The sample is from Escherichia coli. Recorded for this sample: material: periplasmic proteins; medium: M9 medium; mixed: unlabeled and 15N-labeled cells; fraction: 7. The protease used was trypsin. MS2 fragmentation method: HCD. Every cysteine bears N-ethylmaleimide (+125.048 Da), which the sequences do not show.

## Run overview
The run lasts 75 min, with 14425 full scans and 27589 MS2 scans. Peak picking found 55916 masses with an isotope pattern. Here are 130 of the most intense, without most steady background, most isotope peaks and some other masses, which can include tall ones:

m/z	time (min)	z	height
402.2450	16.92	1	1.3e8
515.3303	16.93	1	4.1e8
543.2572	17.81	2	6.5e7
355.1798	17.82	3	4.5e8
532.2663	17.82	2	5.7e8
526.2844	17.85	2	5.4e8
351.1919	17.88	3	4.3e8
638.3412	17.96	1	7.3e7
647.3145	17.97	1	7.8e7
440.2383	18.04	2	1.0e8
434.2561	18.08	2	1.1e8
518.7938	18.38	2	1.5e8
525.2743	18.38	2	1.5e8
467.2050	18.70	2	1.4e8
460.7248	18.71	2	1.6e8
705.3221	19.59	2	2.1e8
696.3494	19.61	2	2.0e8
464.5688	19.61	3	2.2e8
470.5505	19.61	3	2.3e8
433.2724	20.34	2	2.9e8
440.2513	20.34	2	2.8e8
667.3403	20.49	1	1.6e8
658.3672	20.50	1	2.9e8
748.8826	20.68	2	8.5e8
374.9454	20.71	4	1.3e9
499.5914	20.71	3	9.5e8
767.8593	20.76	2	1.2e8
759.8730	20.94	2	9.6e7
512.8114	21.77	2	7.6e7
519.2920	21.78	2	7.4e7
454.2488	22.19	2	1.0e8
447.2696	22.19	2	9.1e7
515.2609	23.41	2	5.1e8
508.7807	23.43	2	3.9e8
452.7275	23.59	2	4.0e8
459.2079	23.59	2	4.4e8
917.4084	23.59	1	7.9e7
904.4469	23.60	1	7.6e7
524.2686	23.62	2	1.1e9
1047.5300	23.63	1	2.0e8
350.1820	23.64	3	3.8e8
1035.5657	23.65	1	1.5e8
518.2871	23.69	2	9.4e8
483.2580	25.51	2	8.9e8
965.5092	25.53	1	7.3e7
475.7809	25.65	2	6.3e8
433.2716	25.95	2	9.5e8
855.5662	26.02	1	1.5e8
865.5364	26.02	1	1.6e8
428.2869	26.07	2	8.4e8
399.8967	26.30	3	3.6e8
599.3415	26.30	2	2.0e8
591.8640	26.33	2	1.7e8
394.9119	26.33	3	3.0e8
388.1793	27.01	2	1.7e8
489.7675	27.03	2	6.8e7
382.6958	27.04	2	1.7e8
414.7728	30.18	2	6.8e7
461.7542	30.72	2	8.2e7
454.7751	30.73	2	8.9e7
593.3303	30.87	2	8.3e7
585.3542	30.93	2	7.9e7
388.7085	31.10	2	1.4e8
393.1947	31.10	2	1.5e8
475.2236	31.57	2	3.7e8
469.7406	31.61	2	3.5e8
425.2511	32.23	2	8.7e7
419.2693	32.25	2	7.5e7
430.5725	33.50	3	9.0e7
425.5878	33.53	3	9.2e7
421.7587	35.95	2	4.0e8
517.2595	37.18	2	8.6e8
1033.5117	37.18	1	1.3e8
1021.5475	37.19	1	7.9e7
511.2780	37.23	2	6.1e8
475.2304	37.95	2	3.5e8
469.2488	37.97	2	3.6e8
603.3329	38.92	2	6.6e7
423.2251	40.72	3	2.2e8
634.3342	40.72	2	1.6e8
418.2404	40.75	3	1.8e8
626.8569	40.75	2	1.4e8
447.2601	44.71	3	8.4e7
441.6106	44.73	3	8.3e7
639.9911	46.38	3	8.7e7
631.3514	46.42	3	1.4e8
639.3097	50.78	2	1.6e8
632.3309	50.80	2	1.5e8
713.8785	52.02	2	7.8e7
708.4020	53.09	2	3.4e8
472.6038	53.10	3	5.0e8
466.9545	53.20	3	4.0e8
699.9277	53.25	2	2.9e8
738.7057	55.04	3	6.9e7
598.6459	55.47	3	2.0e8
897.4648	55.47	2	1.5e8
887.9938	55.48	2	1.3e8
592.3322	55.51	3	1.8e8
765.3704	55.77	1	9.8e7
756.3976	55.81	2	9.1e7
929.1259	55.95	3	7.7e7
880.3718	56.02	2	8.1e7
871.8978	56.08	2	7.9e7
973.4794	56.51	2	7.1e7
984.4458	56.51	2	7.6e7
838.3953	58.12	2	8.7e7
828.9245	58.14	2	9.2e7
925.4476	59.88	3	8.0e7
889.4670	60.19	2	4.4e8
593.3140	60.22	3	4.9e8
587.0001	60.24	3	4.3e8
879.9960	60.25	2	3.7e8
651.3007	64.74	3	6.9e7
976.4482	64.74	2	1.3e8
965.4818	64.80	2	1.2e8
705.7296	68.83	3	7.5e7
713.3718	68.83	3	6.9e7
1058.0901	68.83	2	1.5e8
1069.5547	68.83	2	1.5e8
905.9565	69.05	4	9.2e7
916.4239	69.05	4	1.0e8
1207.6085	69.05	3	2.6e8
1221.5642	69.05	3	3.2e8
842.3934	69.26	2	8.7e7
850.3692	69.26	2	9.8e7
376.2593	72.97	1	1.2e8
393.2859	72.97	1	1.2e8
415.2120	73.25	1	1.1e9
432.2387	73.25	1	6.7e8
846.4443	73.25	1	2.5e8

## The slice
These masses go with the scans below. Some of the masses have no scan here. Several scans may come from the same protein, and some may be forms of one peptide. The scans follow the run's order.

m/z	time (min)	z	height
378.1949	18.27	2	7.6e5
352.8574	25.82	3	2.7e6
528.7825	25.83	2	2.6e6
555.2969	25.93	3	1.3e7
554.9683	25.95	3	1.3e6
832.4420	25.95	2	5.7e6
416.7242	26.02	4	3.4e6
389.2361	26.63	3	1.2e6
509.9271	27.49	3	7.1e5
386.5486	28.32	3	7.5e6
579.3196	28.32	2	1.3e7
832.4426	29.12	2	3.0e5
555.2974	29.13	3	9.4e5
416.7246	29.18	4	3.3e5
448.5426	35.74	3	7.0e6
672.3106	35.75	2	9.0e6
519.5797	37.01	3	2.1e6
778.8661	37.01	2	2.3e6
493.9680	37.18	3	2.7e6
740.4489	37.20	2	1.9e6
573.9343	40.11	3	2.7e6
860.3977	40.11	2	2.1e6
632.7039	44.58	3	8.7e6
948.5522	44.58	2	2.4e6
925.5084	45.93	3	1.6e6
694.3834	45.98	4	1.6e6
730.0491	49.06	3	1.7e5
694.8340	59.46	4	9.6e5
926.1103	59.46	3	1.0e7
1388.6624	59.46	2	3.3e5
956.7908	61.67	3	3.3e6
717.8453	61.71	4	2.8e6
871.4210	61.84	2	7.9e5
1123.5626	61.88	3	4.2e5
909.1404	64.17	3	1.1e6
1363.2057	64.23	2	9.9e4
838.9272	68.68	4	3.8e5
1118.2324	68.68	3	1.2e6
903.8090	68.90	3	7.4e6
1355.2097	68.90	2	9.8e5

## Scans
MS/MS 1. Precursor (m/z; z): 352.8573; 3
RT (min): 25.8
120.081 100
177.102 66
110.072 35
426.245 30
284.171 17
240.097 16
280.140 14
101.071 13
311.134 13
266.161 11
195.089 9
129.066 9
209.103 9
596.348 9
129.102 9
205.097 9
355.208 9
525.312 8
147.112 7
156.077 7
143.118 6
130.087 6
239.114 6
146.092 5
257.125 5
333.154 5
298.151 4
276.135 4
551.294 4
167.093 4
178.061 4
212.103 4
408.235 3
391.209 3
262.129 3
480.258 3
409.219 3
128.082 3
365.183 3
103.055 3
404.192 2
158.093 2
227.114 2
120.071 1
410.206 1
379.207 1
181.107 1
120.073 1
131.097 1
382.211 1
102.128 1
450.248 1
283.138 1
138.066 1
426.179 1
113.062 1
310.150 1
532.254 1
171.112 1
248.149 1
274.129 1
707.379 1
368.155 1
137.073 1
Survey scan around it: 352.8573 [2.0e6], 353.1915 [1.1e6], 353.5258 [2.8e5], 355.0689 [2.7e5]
Best hit: GFQQAVAAHK (0.99)
Peak labels: 101.071: imm. Q, 110.072: imm. H, 120.081: imm. F, 129.102: y1-H2O, 130.087: y1-NH3, 143.118: int(AV-CO), 147.112: y1, 171.112: int(AV), 177.102: a2, 181.107: int(AH-CO), 205.097: b2, 209.103: int(AH), 257.125: int(QQ), 266.161: y2-H2O, 276.135: int(FQ), 280.140: int(AAH), 284.171: y2, 333.154: b3, 355.208: y3, 379.207: int(VAAH), 404.192: int(FQQ), 408.235: y4-H2O, 409.219: y4-NH3, 426.245: y4, 525.312: y5, 532.254: b5, 596.348: y6, 707.379: y7-NH3

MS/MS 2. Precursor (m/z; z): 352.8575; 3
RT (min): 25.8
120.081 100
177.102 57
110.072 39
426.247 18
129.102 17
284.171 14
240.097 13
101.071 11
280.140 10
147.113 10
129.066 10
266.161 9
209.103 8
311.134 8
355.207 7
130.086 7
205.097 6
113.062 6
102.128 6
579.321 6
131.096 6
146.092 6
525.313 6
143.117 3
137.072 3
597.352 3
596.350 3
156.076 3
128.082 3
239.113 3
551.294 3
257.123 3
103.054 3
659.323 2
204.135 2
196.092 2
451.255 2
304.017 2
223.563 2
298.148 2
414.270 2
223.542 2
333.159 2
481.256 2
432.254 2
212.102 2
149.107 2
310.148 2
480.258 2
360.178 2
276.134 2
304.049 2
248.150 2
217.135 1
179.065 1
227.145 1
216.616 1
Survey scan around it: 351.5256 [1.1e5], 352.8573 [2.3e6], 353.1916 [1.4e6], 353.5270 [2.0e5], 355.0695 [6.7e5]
The same precursor as scan 1 and at about the same time. Recurring here: scan 1's b2, b3, y1, y2, y3, y4, y5 and y6.
Best hit: GFQQAVAAHK (0.99)
Peak labels: 101.071: imm. Q, 110.072: imm. H, 120.081: imm. F, 129.102: y1-H2O, 130.086: y1-NH3, 147.113: y1, 177.102: a2, 205.097: b2, 209.103: int(AH), 257.123: int(QQ), 266.161: y2-H2O, 276.134: int(FQ), 280.140: int(AAH), 284.171: y2, 333.159: b3, 355.207: y3, 426.247: y4, 525.313: y5, 579.321: y6-NH3, 596.350: y6

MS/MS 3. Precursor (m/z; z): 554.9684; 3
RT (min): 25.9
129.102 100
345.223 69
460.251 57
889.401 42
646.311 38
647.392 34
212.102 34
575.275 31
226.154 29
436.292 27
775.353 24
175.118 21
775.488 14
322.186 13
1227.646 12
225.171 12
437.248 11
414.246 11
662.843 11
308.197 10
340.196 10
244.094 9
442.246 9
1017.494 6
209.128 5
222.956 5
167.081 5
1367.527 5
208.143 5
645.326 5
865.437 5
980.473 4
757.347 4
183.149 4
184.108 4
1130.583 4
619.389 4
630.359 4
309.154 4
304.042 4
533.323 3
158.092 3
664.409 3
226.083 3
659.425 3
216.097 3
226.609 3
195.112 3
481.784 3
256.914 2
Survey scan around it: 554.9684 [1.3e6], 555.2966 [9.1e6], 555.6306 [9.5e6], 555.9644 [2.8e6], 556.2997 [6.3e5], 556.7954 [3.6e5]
Best hit: KPNPPIKNEADNGLR (0.98)
Peak labels: 158.092: y1-NH3, 175.118: y1, 208.143: b2-H2O, 209.128: b2-NH3, 226.154: b2, 308.197: int(PPI), 309.154: int(PNP), 322.186: b3-H2O, 340.196: b3, 345.223: y3, 436.292: int(PPIK), 437.248: b4, 442.246: y4-NH3, 619.389: a6, 630.359: b6-NH3, 645.326: y6, 647.392: b6, 757.347: y7-NH3, 775.488: b7

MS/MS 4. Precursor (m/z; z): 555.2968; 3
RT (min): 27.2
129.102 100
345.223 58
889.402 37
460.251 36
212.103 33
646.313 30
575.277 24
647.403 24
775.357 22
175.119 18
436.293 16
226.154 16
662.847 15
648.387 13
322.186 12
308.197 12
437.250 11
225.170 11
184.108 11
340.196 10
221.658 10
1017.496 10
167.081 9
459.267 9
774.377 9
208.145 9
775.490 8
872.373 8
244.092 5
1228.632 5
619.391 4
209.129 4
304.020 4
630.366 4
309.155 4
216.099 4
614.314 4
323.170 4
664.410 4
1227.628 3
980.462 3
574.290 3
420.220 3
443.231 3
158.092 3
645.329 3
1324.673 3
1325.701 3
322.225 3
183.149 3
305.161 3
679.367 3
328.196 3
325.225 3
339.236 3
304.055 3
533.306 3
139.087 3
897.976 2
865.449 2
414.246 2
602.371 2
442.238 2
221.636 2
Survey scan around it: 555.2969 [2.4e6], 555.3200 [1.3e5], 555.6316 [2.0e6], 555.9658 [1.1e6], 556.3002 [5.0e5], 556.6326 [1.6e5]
Compared with scan 3, this peptide measures about 0.99 Da heavier. Shared peaks include scan 3's b2, b3, b4, b7, y1 and y3. Moved by the same mass: scan 3's y6 to 646.313.
Best hit: KPNPPIKNEADN[Deamidated]GLR (0.99)
Peak labels: 158.092: y1-NH3, 175.119: y1, 184.108: int(PN-CO), 208.145: b2-H2O, 209.129: b2-NH3, 212.103: int(PN), 216.099: int(NE-CO), 226.154: b2, 244.092: int(NE), 308.197: int(PPI), 309.155: int(PNP), 322.186: b3-H2O, 323.170: b3-NH3, 328.196: y3-NH3, 339.236: int(PIK), 340.196: b3, 345.223: y3, 420.220: b4-NH3, 436.293: int(PPIK), 437.250: b4, 442.238: y4-H2O, 443.231: y4-NH3, 460.251: y4, 575.277: y5, 614.314: y11++, 630.366: b6-NH3, 646.313: y6, 662.847: y12++, 775.357: y7, 775.490: b7, 872.373: y8-NH3, 889.402: y8, 1017.496: y9, 1227.628: y11, 1228.632: y11 13C, 1324.673: y12

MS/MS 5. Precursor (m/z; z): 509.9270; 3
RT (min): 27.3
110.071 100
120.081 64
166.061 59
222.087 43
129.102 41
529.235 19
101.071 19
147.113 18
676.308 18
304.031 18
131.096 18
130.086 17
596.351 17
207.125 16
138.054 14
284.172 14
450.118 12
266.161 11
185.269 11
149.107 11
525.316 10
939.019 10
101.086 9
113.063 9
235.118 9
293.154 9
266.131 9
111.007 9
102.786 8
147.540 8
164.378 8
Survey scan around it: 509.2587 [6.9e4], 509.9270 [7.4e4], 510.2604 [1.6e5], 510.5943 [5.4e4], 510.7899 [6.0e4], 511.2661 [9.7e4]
Relative to scan 2, this peptide measures about 471.21 Da heavier. The peaks in common include that scan's y1, y2, y5 and y6. Shifted by that mass: scan 2's b2 to 676.308 (b6 here).
Best hit: ERGEGFQQAVAAHK (0.90)
Peak labels: 101.071: imm. Q, 110.071: imm. H, 120.081: imm. F, 129.102: y1-H2O, 130.086: y1-NH3, 147.113: y1, 266.161: y2-H2O, 284.172: y2, 525.316: y5, 529.235: b5, 596.351: y6, 676.308: b6

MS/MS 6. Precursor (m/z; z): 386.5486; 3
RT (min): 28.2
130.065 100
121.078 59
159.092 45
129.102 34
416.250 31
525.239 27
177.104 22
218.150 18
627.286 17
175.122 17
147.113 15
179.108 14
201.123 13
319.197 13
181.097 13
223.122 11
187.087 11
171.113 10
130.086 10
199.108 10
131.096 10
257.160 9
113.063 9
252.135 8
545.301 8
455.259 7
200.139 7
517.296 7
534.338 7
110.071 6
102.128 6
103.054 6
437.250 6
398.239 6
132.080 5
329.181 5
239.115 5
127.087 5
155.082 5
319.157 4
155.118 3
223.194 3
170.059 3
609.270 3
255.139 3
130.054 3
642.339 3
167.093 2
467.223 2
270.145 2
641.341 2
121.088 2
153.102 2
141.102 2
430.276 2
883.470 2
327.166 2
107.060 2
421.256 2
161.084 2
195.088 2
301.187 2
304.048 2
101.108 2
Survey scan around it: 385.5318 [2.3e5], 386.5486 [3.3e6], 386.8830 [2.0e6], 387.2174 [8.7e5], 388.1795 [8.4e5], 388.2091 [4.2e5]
Best hit: KAGPTWTPTAK (0.99)
Peak labels: 101.108: a1, 129.102: y1-H2O, 130.086: y1-NH3, 147.113: y1, 159.092: imm. W, 200.139: b2, 201.123: y2-NH3, 218.150: y2, 252.135: int(PTA-H2O), 257.160: b3, 270.145: int(PTA), 301.187: y3-H2O, 319.197: y3, 327.166: int(AGPT), 398.239: y4-H2O, 416.250: y4, 437.250: b5-H2O, 455.259: b5, 517.296: y5, 641.341: b6, 883.470: y8-H2O

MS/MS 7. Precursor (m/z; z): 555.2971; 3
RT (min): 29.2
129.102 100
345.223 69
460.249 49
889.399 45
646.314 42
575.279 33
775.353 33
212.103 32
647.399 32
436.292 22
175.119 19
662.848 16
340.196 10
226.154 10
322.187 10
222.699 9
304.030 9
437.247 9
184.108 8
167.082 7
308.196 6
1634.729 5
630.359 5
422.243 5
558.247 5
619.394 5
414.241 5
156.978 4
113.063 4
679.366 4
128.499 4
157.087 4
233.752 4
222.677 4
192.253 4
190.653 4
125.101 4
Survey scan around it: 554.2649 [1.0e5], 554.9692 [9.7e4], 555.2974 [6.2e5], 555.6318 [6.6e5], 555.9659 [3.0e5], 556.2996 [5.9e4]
The same precursor as scan 4, but 2 min later. Recurring here: that scan's y1, y3, y4, y5, y6, y7, y8 and y12++.
Best hit: KPNPPIKNEADN[Deamidated]GLR (0.99)
Peak labels: 175.119: y1, 184.108: int(PN-CO), 212.103: int(PN), 226.154: b2, 308.196: int(PPI), 322.187: b3-H2O, 340.196: b3, 345.223: y3, 436.292: int(PPIK), 437.247: b4, 460.249: y4, 558.247: y5-NH3, 575.279: y5, 630.359: b6-NH3, 646.314: y6, 662.848: y12++, 775.353: y7, 889.399: y8

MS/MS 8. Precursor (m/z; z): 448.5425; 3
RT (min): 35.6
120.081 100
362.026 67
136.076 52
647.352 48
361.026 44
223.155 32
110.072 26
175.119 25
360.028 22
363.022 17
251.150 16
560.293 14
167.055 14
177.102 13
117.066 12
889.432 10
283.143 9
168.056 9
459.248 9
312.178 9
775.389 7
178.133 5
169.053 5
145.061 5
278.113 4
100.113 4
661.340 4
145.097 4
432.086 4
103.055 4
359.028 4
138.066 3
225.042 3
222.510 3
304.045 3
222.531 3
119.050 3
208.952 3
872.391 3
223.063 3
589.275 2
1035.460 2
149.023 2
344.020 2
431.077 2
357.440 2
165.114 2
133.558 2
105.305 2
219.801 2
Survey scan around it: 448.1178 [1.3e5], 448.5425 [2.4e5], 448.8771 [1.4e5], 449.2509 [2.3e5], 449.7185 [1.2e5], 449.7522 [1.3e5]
Best hit: SGFYNNTTFHR (0.99)
Peak labels: 110.072: imm. H, 117.066: a2, 120.081: imm. F, 136.076: imm. Y, 145.061: b2, 175.119: y1, 278.113: int(YN), 312.178: y2, 459.248: y3, 560.293: y4, 661.340: y5, 775.389: y6, 872.391: y7-NH3, 889.432: y7, 1035.460: y8-NH3

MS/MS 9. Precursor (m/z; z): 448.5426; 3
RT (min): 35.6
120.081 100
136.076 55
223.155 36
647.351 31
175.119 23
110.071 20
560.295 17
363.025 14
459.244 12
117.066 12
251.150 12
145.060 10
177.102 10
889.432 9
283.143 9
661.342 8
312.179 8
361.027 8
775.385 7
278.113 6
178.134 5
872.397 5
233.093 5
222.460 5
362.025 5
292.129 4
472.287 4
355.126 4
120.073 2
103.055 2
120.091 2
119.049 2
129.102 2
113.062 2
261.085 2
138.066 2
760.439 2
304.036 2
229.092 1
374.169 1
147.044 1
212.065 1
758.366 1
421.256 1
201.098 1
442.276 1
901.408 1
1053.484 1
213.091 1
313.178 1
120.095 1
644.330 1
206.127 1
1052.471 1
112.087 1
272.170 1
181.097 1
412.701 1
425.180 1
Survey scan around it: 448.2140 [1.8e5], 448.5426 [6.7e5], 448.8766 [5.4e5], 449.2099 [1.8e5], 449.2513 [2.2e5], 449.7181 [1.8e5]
Same precursor as scan 8 and at about the same time. Recurring here: scan 8's b2, y1, y2, y3, y4, y5, y6 and y7.
Best hit: SGFYNNTTFHR (0.99)
Peak labels: 110.071: imm. H, 112.087: imm. R-NH3, 117.066: a2, 120.081: imm. F, 136.076: imm. Y, 145.060: b2, 175.119: y1, 201.098: int(NN-CO), 229.092: int(NN), 278.113: int(YN), 292.129: b3, 312.179: y2, 425.180: int(FYN), 459.244: y3, 560.295: y4, 661.342: y5, 758.366: y6-NH3, 775.385: y6, 872.397: y7-NH3, 889.432: y7

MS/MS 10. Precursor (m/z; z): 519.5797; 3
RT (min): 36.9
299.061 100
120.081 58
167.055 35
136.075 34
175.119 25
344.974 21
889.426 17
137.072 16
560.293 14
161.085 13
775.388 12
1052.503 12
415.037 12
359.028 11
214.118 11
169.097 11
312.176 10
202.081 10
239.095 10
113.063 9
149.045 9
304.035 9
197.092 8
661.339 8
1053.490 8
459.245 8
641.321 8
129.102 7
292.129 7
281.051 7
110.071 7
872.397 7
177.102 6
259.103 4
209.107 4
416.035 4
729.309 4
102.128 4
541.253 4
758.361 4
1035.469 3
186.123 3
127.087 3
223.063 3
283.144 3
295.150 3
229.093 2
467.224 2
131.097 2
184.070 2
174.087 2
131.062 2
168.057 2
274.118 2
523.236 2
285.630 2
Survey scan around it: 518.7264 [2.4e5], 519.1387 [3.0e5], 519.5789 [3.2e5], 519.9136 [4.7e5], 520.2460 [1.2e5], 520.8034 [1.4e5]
Relative to scan 9, this peptide measures about 213.11 Da heavier. The peaks in common include scan 9's y1, y2, y3, y4, y5, y6 and y7.
Best hit: VNSGFYNNTTFHR (0.99)
Peak labels: 110.071: imm. H, 120.081: imm. F, 136.075: imm. Y, 174.087: int(NS-CO), 175.119: y1, 184.070: int(NS-H2O), 186.123: a2, 197.092: b2-NH3, 202.081: int(NS), 214.118: b2, 229.093: int(NN), 259.103: int(NSG), 274.118: int(SGF-H2O), 283.144: b3-H2O, 292.129: int(SGF), 295.150: y2-NH3, 312.176: y2, 459.245: y3, 560.293: y4, 661.339: y5, 758.361: y6-NH3, 775.388: y6, 872.397: y7-NH3, 889.426: y7, 1035.469: y8-NH3, 1052.503: y8

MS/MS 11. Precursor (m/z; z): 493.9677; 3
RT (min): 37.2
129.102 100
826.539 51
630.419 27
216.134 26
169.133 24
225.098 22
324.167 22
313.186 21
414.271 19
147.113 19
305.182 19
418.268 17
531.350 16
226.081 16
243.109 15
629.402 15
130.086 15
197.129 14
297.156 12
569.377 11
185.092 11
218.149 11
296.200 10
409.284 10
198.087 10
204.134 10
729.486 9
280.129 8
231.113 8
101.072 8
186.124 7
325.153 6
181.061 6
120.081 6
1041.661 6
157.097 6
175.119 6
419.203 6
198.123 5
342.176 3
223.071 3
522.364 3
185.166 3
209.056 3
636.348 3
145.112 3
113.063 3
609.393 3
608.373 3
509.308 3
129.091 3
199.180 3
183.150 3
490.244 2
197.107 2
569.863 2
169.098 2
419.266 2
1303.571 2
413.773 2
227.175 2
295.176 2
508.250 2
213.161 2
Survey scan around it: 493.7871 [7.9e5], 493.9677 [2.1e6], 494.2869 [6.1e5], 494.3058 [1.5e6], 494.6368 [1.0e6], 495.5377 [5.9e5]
Best hit: QNVPSKPVVILSAK (0.99)
Peak labels: 101.072: a1, 129.102: y1-H2O, 130.086: y1-NH3, 147.113: y1, 157.097: int(PS-CO), 169.133: int(VP-CO), 185.092: int(PS), 185.166: int(VI-CO), 197.129: int(VP), 198.123: int(SK-H2O), 199.180: int(IL-CO), 213.161: int(VI), 216.134: int(SK), 218.149: y2, 225.098: b2-H2O, 226.081: b2-NH3, 227.175: int(IL), 243.109: b2, 295.176: int(PSK-H2O), 305.182: y3, 313.186: int(PSK), 324.167: b3-H2O, 325.153: b3-NH3, 342.176: b3, 409.284: int(PVVI), 413.773: y8++, 418.268: y4, 508.250: b5-H2O, 509.308: int(PSKPV), 522.364: int(PVVIL), 531.350: y5, 569.863: y11++, 608.373: int(PSKPVV), 609.393: int(PVVILS), 630.419: y6, 636.348: b6-H2O, 729.486: y7, 826.539: y8, 1041.661: y10

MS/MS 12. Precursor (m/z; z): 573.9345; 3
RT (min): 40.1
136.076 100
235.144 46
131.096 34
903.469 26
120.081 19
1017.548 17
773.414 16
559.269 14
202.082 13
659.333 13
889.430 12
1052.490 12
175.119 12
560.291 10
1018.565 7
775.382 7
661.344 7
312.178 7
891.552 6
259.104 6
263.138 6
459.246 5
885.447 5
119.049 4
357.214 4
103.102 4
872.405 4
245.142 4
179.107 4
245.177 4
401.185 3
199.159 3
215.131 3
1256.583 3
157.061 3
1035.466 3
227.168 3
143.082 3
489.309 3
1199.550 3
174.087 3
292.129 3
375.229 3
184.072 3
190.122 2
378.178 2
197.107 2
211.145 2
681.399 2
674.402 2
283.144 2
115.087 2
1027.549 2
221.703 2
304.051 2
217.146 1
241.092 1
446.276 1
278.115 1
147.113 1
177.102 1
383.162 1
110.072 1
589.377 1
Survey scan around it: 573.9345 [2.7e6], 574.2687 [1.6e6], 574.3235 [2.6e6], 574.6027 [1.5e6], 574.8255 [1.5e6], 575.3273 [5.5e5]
Against scan 10, the neutral mass is about 163.06 Da heavier. The peaks in common include scan 10's y1, y2, y3, y4, y5, y6, y7 and y8.
Best hit: YVNSGFYNNTTFHR (0.99)
Peak labels: 110.072: imm. H, 120.081: imm. F, 136.076: imm. Y, 174.087: int(NS-CO), 175.119: y1, 184.072: int(NS-H2O), 202.082: int(NS), 235.144: a2, 241.092: int(NSG-H2O), 259.104: int(NSG), 263.138: b2, 278.115: int(YN), 292.129: int(SGF), 312.178: y2, 459.246: y3, 560.291: y4, 661.344: y5, 775.382: y6, 872.405: y7-NH3, 889.430: y7, 1035.466: y8-NH3, 1052.490: y8, 1199.550: y9, 1256.583: y10

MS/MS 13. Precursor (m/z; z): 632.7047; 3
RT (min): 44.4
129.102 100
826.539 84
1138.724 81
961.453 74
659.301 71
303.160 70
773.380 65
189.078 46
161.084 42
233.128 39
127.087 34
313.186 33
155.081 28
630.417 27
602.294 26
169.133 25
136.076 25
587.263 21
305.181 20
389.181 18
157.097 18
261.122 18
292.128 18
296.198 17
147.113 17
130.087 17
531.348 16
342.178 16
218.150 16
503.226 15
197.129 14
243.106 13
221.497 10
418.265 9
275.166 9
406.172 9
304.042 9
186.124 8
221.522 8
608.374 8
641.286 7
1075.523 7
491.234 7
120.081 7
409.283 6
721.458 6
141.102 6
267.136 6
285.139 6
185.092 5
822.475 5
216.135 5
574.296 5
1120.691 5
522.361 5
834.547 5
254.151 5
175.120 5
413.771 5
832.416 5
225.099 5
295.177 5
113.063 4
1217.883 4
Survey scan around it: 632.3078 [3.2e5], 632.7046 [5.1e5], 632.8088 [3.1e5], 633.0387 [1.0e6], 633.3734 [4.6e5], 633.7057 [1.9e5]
Relative to scan 11, this peptide measures about 416.21 Da heavier. Recurring here: scan 11's y1, y2, y3, y4, y5, y6, y8 and y8++.
Best hit: VGPYQNVPSKPVVILSAK (0.99)
Peak labels: 129.102: a2, 130.087: y1-NH3, 136.076: imm. Y, 147.113: y1, 157.097: b2, 218.150: y2, 254.151: b3, 295.177: int(PSK-H2O), 296.198: int(PVV), 305.181: y3, 313.186: int(PSK), 342.178: int(QNV), 389.181: int(PYQ), 406.172: int(YQN), 409.283: int(PVVI), 413.771: y8++, 418.265: y4, 503.226: int(PYQN), 522.361: int(PVVIL), 531.348: y5, 602.294: int(PYQNV), 608.374: int(PSKPVV), 630.417: y6, 826.539: y8, 1120.691: y11-H2O, 1138.724: y11

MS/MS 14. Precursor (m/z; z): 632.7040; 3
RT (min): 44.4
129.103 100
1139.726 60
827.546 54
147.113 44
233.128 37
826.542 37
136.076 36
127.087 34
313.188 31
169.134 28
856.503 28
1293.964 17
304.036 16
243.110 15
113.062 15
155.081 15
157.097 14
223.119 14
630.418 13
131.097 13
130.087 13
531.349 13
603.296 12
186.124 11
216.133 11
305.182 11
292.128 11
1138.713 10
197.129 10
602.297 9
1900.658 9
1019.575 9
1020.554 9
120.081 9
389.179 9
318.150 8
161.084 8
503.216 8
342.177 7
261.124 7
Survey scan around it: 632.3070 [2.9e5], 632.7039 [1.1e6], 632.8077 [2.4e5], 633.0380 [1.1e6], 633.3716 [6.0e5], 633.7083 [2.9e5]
The same precursor as scan 13 and at about the same time. The peaks in common include scan 13's b2, y1, y3, y5, y6, y8 and y11.
Best hit: VGPYQNVPSKPVVILSAK (0.90)
Peak labels: 129.103: a2, 130.087: y1-NH3, 136.076: imm. Y, 147.113: y1, 157.097: b2, 305.182: y3, 313.188: int(PSK), 342.177: int(QNV), 389.179: int(PYQ), 531.349: y5, 602.297: int(PYQNV), 630.418: y6, 826.542: y8, 1138.713: y11

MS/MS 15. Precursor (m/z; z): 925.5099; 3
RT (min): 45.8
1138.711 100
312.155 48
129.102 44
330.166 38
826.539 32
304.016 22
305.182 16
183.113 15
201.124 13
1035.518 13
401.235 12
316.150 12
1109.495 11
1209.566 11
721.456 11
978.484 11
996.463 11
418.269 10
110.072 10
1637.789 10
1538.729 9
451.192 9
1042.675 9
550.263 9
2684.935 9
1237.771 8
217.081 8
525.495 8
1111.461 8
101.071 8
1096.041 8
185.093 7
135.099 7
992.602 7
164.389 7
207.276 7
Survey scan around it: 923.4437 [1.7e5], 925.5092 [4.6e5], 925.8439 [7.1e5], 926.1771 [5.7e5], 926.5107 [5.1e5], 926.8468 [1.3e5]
Relative to scan 13, this peptide measures about 878.42 Da heavier. Shared peaks include scan 13's y3, y4, y8 and y11. Shifted by that mass: scan 13's b2 to 1035.518 (b10 here).
Best hit: ISQ[Deamidated]VPTHDVGPYQNVPSKPVVILSAK (0.90)
Peak labels: 101.071: imm. Q, 110.072: imm. H, 129.102: y1-H2O, 183.113: b2-H2O, 185.093: int(PS), 201.124: b2, 217.081: int(SQ[Deamidated]), 305.182: y3, 312.155: b3-H2O, 316.150: int(SQ[Deamidated]V), 330.166: b3, 401.235: y4-NH3, 418.269: y4, 451.192: int(PTHD), 550.263: int(PTHDV), 826.539: y8, 978.484: b9, 1035.518: b10, 1138.711: y11, 1237.771: y12

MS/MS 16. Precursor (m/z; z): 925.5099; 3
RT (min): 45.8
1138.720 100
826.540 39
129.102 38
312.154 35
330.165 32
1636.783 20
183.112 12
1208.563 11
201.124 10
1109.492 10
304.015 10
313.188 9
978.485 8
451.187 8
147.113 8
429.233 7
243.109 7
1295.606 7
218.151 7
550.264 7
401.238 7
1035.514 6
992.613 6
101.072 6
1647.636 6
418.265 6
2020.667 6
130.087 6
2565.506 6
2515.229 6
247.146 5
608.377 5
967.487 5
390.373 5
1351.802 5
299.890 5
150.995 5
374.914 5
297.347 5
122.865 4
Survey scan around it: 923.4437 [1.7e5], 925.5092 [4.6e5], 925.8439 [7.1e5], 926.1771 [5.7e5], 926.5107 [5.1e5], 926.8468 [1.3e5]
Same precursor as scan 15 and at about the same time. Shared peaks include that scan's b2, b3, b9, b10, y4, y8 and y11.
Best hit: ISQ[Deamidated]VPTHDVGPYQNVPSKPVVILSAK (0.90)
Peak labels: 101.072: imm. Q, 129.102: y1-H2O, 130.087: y1-NH3, 147.113: y1, 183.112: b2-H2O, 201.124: b2, 218.151: y2, 243.109: int(QN), 312.154: b3-H2O, 313.188: int(PSK), 330.165: b3, 401.238: y4-NH3, 418.265: y4, 429.233: b4, 550.264: int(PTHDV), 608.377: int(PSKPVV), 826.540: y8, 978.485: b9, 1035.514: b10, 1138.720: y11, 1295.606: b12, 1636.783: b15

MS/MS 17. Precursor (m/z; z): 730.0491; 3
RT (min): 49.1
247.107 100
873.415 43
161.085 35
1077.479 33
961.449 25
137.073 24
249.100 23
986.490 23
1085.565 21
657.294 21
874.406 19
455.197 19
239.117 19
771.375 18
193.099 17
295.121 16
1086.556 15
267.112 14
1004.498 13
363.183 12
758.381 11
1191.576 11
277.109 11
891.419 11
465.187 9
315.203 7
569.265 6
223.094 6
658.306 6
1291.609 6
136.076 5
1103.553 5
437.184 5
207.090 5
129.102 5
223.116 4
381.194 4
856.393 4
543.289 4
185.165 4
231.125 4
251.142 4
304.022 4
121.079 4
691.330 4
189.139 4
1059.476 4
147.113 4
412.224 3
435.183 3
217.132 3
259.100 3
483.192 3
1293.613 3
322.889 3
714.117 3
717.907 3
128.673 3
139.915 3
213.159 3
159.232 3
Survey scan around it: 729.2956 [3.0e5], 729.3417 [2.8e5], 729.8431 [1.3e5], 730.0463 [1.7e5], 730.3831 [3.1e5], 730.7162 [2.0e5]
Best hit: EADKLGYNLVVLDSQNNPAK (0.90)
Peak labels: 129.102: y1-H2O, 136.076: imm. Y, 147.113: y1, 315.203: y3, 412.224: y4-NH3, 543.289: y5, 758.381: y7, 856.393: y8-NH3, 873.415: y8, 874.406: b8-NH3, 891.419: b8, 986.490: y9, 1004.498: b9, 1085.565: y10, 1086.556: b10-NH3

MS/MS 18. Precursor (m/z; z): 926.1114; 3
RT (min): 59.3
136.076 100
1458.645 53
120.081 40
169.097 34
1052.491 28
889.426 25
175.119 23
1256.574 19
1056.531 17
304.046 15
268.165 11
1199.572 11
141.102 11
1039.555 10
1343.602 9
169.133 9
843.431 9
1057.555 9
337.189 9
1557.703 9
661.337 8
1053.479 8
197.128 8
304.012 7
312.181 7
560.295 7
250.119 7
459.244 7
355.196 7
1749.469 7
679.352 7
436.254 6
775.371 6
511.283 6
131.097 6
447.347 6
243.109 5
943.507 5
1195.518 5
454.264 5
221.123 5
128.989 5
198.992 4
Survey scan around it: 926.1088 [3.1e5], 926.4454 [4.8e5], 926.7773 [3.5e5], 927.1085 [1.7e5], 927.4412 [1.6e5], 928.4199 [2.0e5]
Against scan 12, this peptide measures about 1056.53 Da heavier. Shared peaks include scan 12's y3, y4, y5, y6, y7, y8, y9 and y10.
Best hit: APVSVQNFVDYVNSGFYNNTTFHR (0.99)
Peak labels: 120.081: imm. F, 136.076: imm. Y, 141.102: a2, 169.097: b2, 169.133: int(PV-CO), 175.119: y1, 197.128: int(PV), 243.109: int(QN), 268.165: b3, 312.181: y2, 337.189: b4-H2O, 355.196: b4, 436.254: b5-H2O, 454.264: b5, 459.244: y3, 511.283: int(PVSVQ), 560.295: y4, 661.337: y5, 679.352: b7-NH3, 775.371: y6, 843.431: b8, 889.426: y7, 1052.491: y8, 1199.572: y9, 1256.574: y10, 1343.602: y11

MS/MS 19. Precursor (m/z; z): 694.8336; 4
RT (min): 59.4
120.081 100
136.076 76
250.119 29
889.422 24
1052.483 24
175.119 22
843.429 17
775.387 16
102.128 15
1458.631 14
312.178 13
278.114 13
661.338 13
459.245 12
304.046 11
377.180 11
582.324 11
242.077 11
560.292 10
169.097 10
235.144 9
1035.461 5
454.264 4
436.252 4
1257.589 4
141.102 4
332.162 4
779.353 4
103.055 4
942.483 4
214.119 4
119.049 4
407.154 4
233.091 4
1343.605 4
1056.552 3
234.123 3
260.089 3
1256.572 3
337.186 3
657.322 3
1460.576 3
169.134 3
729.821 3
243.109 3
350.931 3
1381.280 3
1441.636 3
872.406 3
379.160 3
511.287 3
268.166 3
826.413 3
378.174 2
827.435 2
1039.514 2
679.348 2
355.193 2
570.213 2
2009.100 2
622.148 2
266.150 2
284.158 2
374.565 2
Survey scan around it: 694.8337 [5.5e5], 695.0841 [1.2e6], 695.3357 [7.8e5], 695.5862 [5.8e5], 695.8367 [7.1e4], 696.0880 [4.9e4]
The same neutral mass as scan 18, at another charge and at about the same time. Recurring here: that scan's y3, y4, y5, y6, y7, y8, y10 and y11.
Best hit: APVSVQNFVDYVNSGFYNNTTFHR (0.99)
Peak labels: 120.081: imm. F, 136.076: imm. Y, 141.102: a2, 169.097: b2, 175.119: y1, 214.119: int(VN), 243.109: int(QN), 250.119: int(YN-CO), 266.150: int(PVS-H2O), 268.166: b3, 278.114: int(YN), 284.158: int(PVS), 312.178: y2, 337.186: b4-H2O, 355.193: b4, 377.180: int(YVN), 436.252: b5-H2O, 454.264: b5, 459.245: y3, 511.287: int(PVSVQ), 560.292: y4, 582.324: b6, 661.338: y5, 679.348: b7-NH3, 775.387: y6, 826.413: b8-NH3, 843.429: b8, 872.406: y7-NH3, 889.422: y7, 1035.461: y8-NH3, 1039.514: b10-H2O, 1052.483: y8, 1256.572: y10, 1343.605: y11

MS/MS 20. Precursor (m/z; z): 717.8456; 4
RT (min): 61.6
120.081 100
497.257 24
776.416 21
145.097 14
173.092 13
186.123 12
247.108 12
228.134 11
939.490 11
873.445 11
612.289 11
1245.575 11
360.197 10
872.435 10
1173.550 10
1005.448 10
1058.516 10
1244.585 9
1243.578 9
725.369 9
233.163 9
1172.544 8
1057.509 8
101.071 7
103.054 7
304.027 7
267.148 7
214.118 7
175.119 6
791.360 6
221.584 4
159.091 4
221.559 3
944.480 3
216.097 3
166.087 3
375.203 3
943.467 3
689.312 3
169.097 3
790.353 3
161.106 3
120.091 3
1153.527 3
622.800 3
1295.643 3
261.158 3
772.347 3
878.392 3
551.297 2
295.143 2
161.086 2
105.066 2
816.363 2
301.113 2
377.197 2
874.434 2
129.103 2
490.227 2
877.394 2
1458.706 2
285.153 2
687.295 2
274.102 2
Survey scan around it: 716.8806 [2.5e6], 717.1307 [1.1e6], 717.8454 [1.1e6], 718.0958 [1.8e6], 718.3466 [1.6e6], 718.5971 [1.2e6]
Best hit: TADKDSATSQFFINVADNAFLDHGQR (0.99)
Peak labels: 101.071: imm. Q, 120.081: imm. F, 145.097: a2, 173.092: b2, 175.119: y1, 186.123: int(NV-CO), 214.118: int(NV), 216.097: int(SQ), 228.134: int(IN), 233.163: int(FI-CO), 261.158: int(FI), 267.148: int(FF-CO), 274.102: int(DSA), 285.153: int(NVA), 295.143: int(FF), 301.113: int(ADN), 360.197: y3, 375.203: int(FIN), 497.257: y4, 612.289: y5, 689.312: b7, 725.369: y6, 772.347: b8-H2O, 790.353: b8, 872.435: y7, 873.445: y7 13C, 877.394: b9, 943.467: y8, 1005.448: b10, 1057.509: y9, 1172.544: y10, 1173.550: y10 13C, 1243.578: y11, 1244.585: y11 13C

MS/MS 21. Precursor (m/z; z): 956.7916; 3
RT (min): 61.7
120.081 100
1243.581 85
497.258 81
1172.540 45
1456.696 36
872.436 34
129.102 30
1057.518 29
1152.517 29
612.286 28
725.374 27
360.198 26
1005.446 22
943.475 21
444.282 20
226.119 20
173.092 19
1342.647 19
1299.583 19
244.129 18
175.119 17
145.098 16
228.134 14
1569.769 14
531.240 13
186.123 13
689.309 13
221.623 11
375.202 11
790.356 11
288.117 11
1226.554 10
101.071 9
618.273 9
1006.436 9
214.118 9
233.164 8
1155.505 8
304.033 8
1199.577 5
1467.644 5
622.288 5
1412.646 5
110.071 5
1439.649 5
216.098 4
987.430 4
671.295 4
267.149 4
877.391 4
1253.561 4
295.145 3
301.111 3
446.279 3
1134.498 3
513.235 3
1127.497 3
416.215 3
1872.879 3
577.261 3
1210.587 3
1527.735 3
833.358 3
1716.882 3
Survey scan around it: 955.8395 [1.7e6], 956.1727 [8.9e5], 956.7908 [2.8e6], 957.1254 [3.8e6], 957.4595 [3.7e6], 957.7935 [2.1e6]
Same neutral mass as scan 20, at another charge and at about the same time. Recurring here: scan 20's y4, y5, y6, y7, y8, y9, y10 and y11.
Best hit: TADKDSATSQFFINVADNAFLDHGQR (0.99)
Peak labels: 101.071: imm. Q, 110.071: imm. H, 120.081: imm. F, 145.098: a2, 173.092: b2, 175.119: y1, 186.123: int(NV-CO), 214.118: int(NV), 216.098: int(SQ), 228.134: int(IN), 244.129: int(DK), 267.149: int(FF-CO), 288.117: b3, 295.145: int(FF), 301.111: int(ADN), 360.198: y3, 375.202: int(FIN), 416.215: b4, 497.258: y4, 513.235: b5-H2O, 531.240: b5, 612.286: y5, 618.273: b6, 622.288: y11++, 671.295: b7-H2O, 689.309: b7, 725.374: y6, 790.356: b8, 872.436: y7, 877.391: b9, 943.475: y8, 987.430: b10-H2O, 1005.446: b10, 1057.518: y9, 1134.498: b11-H2O, 1152.517: b11, 1172.540: y10, 1226.554: y11-NH3, 1243.581: y11, 1299.583: b12, 1342.647: y12, 1456.696: y13, 1569.769: y14

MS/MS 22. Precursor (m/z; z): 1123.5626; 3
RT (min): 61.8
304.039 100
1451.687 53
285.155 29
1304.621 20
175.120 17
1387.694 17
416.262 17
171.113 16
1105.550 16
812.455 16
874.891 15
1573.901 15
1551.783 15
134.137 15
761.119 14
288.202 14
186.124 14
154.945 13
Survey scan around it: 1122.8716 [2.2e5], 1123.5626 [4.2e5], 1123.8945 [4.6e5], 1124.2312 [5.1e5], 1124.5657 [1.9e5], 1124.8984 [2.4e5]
Best hit: GLNVM[Oxidation]QNLLTAHPDVQAVFAQNDEM[Oxidation]ALGALR (0.90)
Peak labels: 171.113: b2, 175.120: y1, 285.155: b3, 288.202: y2, 416.262: y4, 1105.550: y10, 1304.621: y12, 1387.694: b13-H2O, 1451.687: y13

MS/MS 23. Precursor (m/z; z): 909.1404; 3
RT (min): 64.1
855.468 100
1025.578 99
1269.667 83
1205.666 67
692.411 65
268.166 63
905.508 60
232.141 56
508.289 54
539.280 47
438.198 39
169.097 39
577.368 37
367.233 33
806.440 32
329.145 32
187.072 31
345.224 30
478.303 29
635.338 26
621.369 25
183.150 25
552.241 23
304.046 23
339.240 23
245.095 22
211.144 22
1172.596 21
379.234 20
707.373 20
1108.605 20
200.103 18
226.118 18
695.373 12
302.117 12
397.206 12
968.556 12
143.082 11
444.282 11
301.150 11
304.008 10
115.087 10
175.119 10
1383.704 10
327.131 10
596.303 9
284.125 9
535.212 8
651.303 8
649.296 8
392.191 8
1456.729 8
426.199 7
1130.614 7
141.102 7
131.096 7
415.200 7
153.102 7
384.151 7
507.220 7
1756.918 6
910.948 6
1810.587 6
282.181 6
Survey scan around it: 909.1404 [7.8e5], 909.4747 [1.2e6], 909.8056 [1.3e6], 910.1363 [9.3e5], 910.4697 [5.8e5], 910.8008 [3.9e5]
Best hit: AAGEPLPAVVPAGPDNPM[Oxidation]GLYALYIGR (0.99)
Peak labels: 115.087: a2, 141.102: int(PA-CO), 143.082: b2, 169.097: int(PA), 175.119: y1, 183.150: int(PL-CO), 187.072: int(GE), 200.103: b3, 211.144: int(PL), 226.118: int(PAG), 232.141: y2, 245.095: int(PM[Oxidation]), 268.166: int(PAV), 282.181: int(LPA), 284.125: int(GEP), 301.150: a4, 302.117: int(PM[Oxidation]G), 327.131: int(PDN), 329.145: b4, 345.224: y3, 367.233: int(PAVV), 379.234: int(PLPA), 384.151: int(GPDN), 397.206: int(GEPL), 415.200: int(PM[Oxidation]GL), 426.199: b5, 438.198: int(PAGPD), 478.303: int(PLPAV), 508.289: y4, 539.280: b6, 552.241: int(PAGPDN), 577.368: int(PLPAVV), 621.369: y5, 635.338: y11++, 649.296: int(PM[Oxidation]GLYA), 692.411: y6, 707.373: b8, 806.440: b9, 855.468: y7, 905.508: b10, 910.948: y17++, 968.556: y8, 1025.578: y9, 1130.614: b13, 1172.596: y10, 1205.666: y11-CH4SO, 1269.667: y11, 1383.704: y12, 1456.729: b16

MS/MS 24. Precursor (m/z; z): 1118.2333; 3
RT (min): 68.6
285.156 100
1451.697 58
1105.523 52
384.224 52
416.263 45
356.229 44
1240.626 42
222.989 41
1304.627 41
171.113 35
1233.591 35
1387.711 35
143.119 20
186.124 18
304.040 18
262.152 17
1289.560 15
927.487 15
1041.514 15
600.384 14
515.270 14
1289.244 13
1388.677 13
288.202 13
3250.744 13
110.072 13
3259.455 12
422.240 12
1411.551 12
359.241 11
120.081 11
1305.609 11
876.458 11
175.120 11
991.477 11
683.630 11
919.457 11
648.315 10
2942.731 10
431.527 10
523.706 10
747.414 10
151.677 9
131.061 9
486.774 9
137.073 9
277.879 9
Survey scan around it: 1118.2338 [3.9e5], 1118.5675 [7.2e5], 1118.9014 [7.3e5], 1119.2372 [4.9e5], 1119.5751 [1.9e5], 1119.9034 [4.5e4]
Compared with scan 22, the neutral mass is about 15.99 Da lighter. The peaks in common include scan 22's b2, b3, y1, y2, y4, y12 and y13.
Best hit: GLNVMQNLLTAHPDVQAVFAQNDEM[Oxidation]ALGALR (0.99)
Peak labels: 110.072: imm. H, 120.081: imm. F, 143.119: a2, 171.113: b2, 175.120: y1, 285.156: b3, 288.202: y2, 356.229: a4, 359.241: y3, 384.224: b4, 416.263: y4, 515.270: b5, 600.384: y6, 747.414: y7, 876.458: y8, 927.487: y9-CH4SO, 991.477: y9, 1105.523: y10, 1233.591: y11, 1240.626: y12-CH4SO, 1304.627: y12, 1451.697: y13

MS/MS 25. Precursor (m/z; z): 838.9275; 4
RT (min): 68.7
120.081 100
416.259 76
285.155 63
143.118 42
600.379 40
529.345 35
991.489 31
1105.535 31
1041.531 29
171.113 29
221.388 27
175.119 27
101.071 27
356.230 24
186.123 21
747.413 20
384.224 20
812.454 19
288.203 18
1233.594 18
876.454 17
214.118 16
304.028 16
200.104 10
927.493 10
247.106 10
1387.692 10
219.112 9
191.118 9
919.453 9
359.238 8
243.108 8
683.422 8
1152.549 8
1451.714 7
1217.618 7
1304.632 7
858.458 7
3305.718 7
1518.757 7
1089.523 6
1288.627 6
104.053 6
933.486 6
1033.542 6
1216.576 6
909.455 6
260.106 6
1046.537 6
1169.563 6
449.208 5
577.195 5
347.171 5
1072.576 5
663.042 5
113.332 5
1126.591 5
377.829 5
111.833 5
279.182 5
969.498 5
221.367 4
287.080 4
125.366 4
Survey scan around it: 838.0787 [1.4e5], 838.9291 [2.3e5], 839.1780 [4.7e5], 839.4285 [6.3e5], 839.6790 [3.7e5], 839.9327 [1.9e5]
Same neutral mass as scan 24, in a different charge state and at about the same time. The peaks in common include scan 24's y6, y7, y8, y9, y10, y11, y12 and y13.
Best hit: GLNVMQNLLTAHPDVQAVFAQNDEM[Oxidation]ALGALR (0.99)
Peak labels: 101.071: imm. Q, 104.053: imm. M, 120.081: imm. F, 143.118: a2, 171.113: b2, 175.119: y1, 186.123: int(NV-CO), 191.118: int(FA-CO), 200.104: int(QA), 214.118: int(NV), 219.112: int(FA), 243.108: int(QN), 260.106: int(MQ), 285.155: b3, 288.203: y2, 347.171: int(FAQ), 356.230: a4, 359.238: y3, 384.224: b4, 416.259: y4, 529.345: y5, 600.379: y6, 683.422: y7-CH4SO, 747.413: y7, 858.458: y8-H2O, 876.454: y8, 927.493: y9-CH4SO, 991.489: y9, 1041.531: y10-CH4SO, 1105.535: y10, 1216.576: y11-NH3, 1233.594: y11, 1304.632: y12, 1387.692: y13-CH4SO, 1451.714: y13

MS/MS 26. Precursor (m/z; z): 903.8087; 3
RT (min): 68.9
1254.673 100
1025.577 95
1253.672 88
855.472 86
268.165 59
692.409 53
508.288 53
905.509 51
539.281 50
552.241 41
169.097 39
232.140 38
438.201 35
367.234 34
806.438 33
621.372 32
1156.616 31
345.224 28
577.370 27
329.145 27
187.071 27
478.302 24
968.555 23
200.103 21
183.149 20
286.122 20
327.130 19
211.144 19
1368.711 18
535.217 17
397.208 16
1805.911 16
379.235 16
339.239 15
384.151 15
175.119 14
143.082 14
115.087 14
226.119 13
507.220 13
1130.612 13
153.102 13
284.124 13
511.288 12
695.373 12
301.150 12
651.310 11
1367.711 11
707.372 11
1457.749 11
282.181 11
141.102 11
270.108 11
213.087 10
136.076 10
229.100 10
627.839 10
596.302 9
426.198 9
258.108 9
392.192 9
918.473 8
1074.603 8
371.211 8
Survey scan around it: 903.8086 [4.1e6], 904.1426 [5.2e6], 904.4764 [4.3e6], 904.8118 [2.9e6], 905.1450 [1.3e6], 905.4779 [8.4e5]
Against scan 23, the neutral mass is about 16.00 Da lighter. Recurring here: scan 23's y2, y3, y4, y5, y6, y7, y8 and y9. Moved by the same mass: that scan's y10 to 1156.616, y11 to 1253.672, y12 to 1367.711.
Best hit: AAGEPLPAVVPAGPDNPMGLYALYIGR (0.99)
Peak labels: 115.087: a2, 136.076: imm. Y, 141.102: int(PA-CO), 143.082: b2, 169.097: int(PA), 175.119: y1, 183.149: int(PL-CO), 187.071: int(GE), 200.103: b3, 211.144: int(PL), 213.087: int(PD), 226.119: int(PAG), 229.100: int(PM), 232.140: y2, 258.108: int(AGE), 268.165: int(PAV), 270.108: int(GPD), 282.181: int(LPA), 284.124: int(GEP), 286.122: int(PMG), 301.150: a4, 327.130: int(PDN), 329.145: b4, 345.224: y3, 367.234: int(PAVV), 379.235: int(PLPA), 384.151: int(GPDN), 397.208: int(GEPL), 426.198: b5, 438.201: int(PAGPD), 478.302: int(PLPAV), 508.288: y4, 511.288: a6, 539.281: b6, 552.241: int(PAGPDN), 577.370: int(PLPAVV), 621.372: y5, 692.409: y6, 707.372: b8, 806.438: b9, 855.472: y7, 905.509: b10, 968.555: y8, 1025.577: y9, 1130.612: b13, 1156.616: y10, 1253.672: y11, 1254.673: y11 13C, 1367.711: y12, 1368.711: y12 13C

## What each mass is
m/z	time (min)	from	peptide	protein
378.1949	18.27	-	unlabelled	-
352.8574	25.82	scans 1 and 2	GFQQAVAAHK	rbsB
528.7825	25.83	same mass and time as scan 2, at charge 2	GFQQAVAAHK	rbsB
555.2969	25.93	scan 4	KPNPPIKNEADN[Deamidated]GLR	ppiA
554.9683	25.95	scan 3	KPNPPIKNEADNGLR	ppiA
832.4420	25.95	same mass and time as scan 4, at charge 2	KPNPPIKNEADN[Deamidated]GLR	ppiA
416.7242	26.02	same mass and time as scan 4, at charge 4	KPNPPIKNEADN[Deamidated]GLR	ppiA
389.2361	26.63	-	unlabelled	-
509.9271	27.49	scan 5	ERGEGFQQAVAAHK	rbsB
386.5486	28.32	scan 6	KAGPTWTPTAK	ybiS
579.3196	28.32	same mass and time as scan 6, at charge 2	KAGPTWTPTAK	ybiS
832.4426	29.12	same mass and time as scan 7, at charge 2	KPNPPIKNEADN[Deamidated]GLR	ppiA
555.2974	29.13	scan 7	KPNPPIKNEADN[Deamidated]GLR	ppiA
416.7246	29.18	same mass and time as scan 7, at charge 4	KPNPPIKNEADN[Deamidated]GLR	ppiA
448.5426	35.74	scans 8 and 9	SGFYNNTTFHR	ppiA
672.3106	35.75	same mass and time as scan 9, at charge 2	SGFYNNTTFHR	ppiA
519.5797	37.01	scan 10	VNSGFYNNTTFHR	ppiA
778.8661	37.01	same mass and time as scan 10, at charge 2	VNSGFYNNTTFHR	ppiA
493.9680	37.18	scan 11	QNVPSKPVVILSAK	ppiA
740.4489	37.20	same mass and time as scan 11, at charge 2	QNVPSKPVVILSAK	ppiA
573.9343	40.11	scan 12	YVNSGFYNNTTFHR	ppiA
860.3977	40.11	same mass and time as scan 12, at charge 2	YVNSGFYNNTTFHR	ppiA
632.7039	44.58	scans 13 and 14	VGPYQNVPSKPVVILSAK	ppiA
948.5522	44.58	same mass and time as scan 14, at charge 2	VGPYQNVPSKPVVILSAK	ppiA
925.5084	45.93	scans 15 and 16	ISQ[Deamidated]VPTHDVGPYQNVPSKPVVILSAK	ppiA
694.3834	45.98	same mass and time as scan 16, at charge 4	ISQ[Deamidated]VPTHDVGPYQNVPSKPVVILSAK	ppiA
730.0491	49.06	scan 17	EADKLGYNLVVLDSQNNPAK	rbsB
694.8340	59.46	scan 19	APVSVQNFVDYVNSGFYNNTTFHR	ppiA
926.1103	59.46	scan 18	APVSVQNFVDYVNSGFYNNTTFHR	ppiA
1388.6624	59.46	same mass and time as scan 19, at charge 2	APVSVQNFVDYVNSGFYNNTTFHR	ppiA
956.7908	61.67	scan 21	TADKDSATSQFFINVADNAFLDHGQR	ppiA
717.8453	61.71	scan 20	TADKDSATSQFFINVADNAFLDHGQR	ppiA
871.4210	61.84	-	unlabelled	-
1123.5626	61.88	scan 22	GLNVM[Oxidation]QNLLTAHPDVQAVFAQNDEM[Oxidation]ALGALR	rbsB
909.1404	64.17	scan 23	AAGEPLPAVVPAGPDNPM[Oxidation]GLYALYIGR	ybiS
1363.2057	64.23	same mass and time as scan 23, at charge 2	AAGEPLPAVVPAGPDNPM[Oxidation]GLYALYIGR	ybiS
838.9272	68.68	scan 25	GLNVMQNLLTAHPDVQAVFAQNDEM[Oxidation]ALGALR	rbsB
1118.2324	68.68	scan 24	GLNVMQNLLTAHPDVQAVFAQNDEM[Oxidation]ALGALR	rbsB
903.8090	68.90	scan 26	AAGEPLPAVVPAGPDNPMGLYALYIGR	ybiS
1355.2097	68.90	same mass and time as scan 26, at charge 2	AAGEPLPAVVPAGPDNPMGLYALYIGR	ybiS

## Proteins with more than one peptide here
- Scans 1, 2, 5, 17, 22, 24 and 25: 4 peptides of Ribose import binding protein RbsB (rbsB, P02925). These scans cover residues 51-70, 165-178 and 194-224 of its 296 residues.
- Scans 3, 4, 7, 8, 9, 10, 11, 12, 13, 14, 15, 16, 18, 19, 20 and 21: 9 peptides of Peptidyl-prolyl cis-trans isomerase A (ppiA, P0AFL5). These scans cover residues 49-72, 92-106, 117-142 and 162-187 of its 190 residues.
- Scans 6, 23 and 26: 2 peptides of Probable L,D-transpeptidase YbiS (ybiS, P0AAY0). These scans cover residues 146-156 and 163-189 of its 306 residues.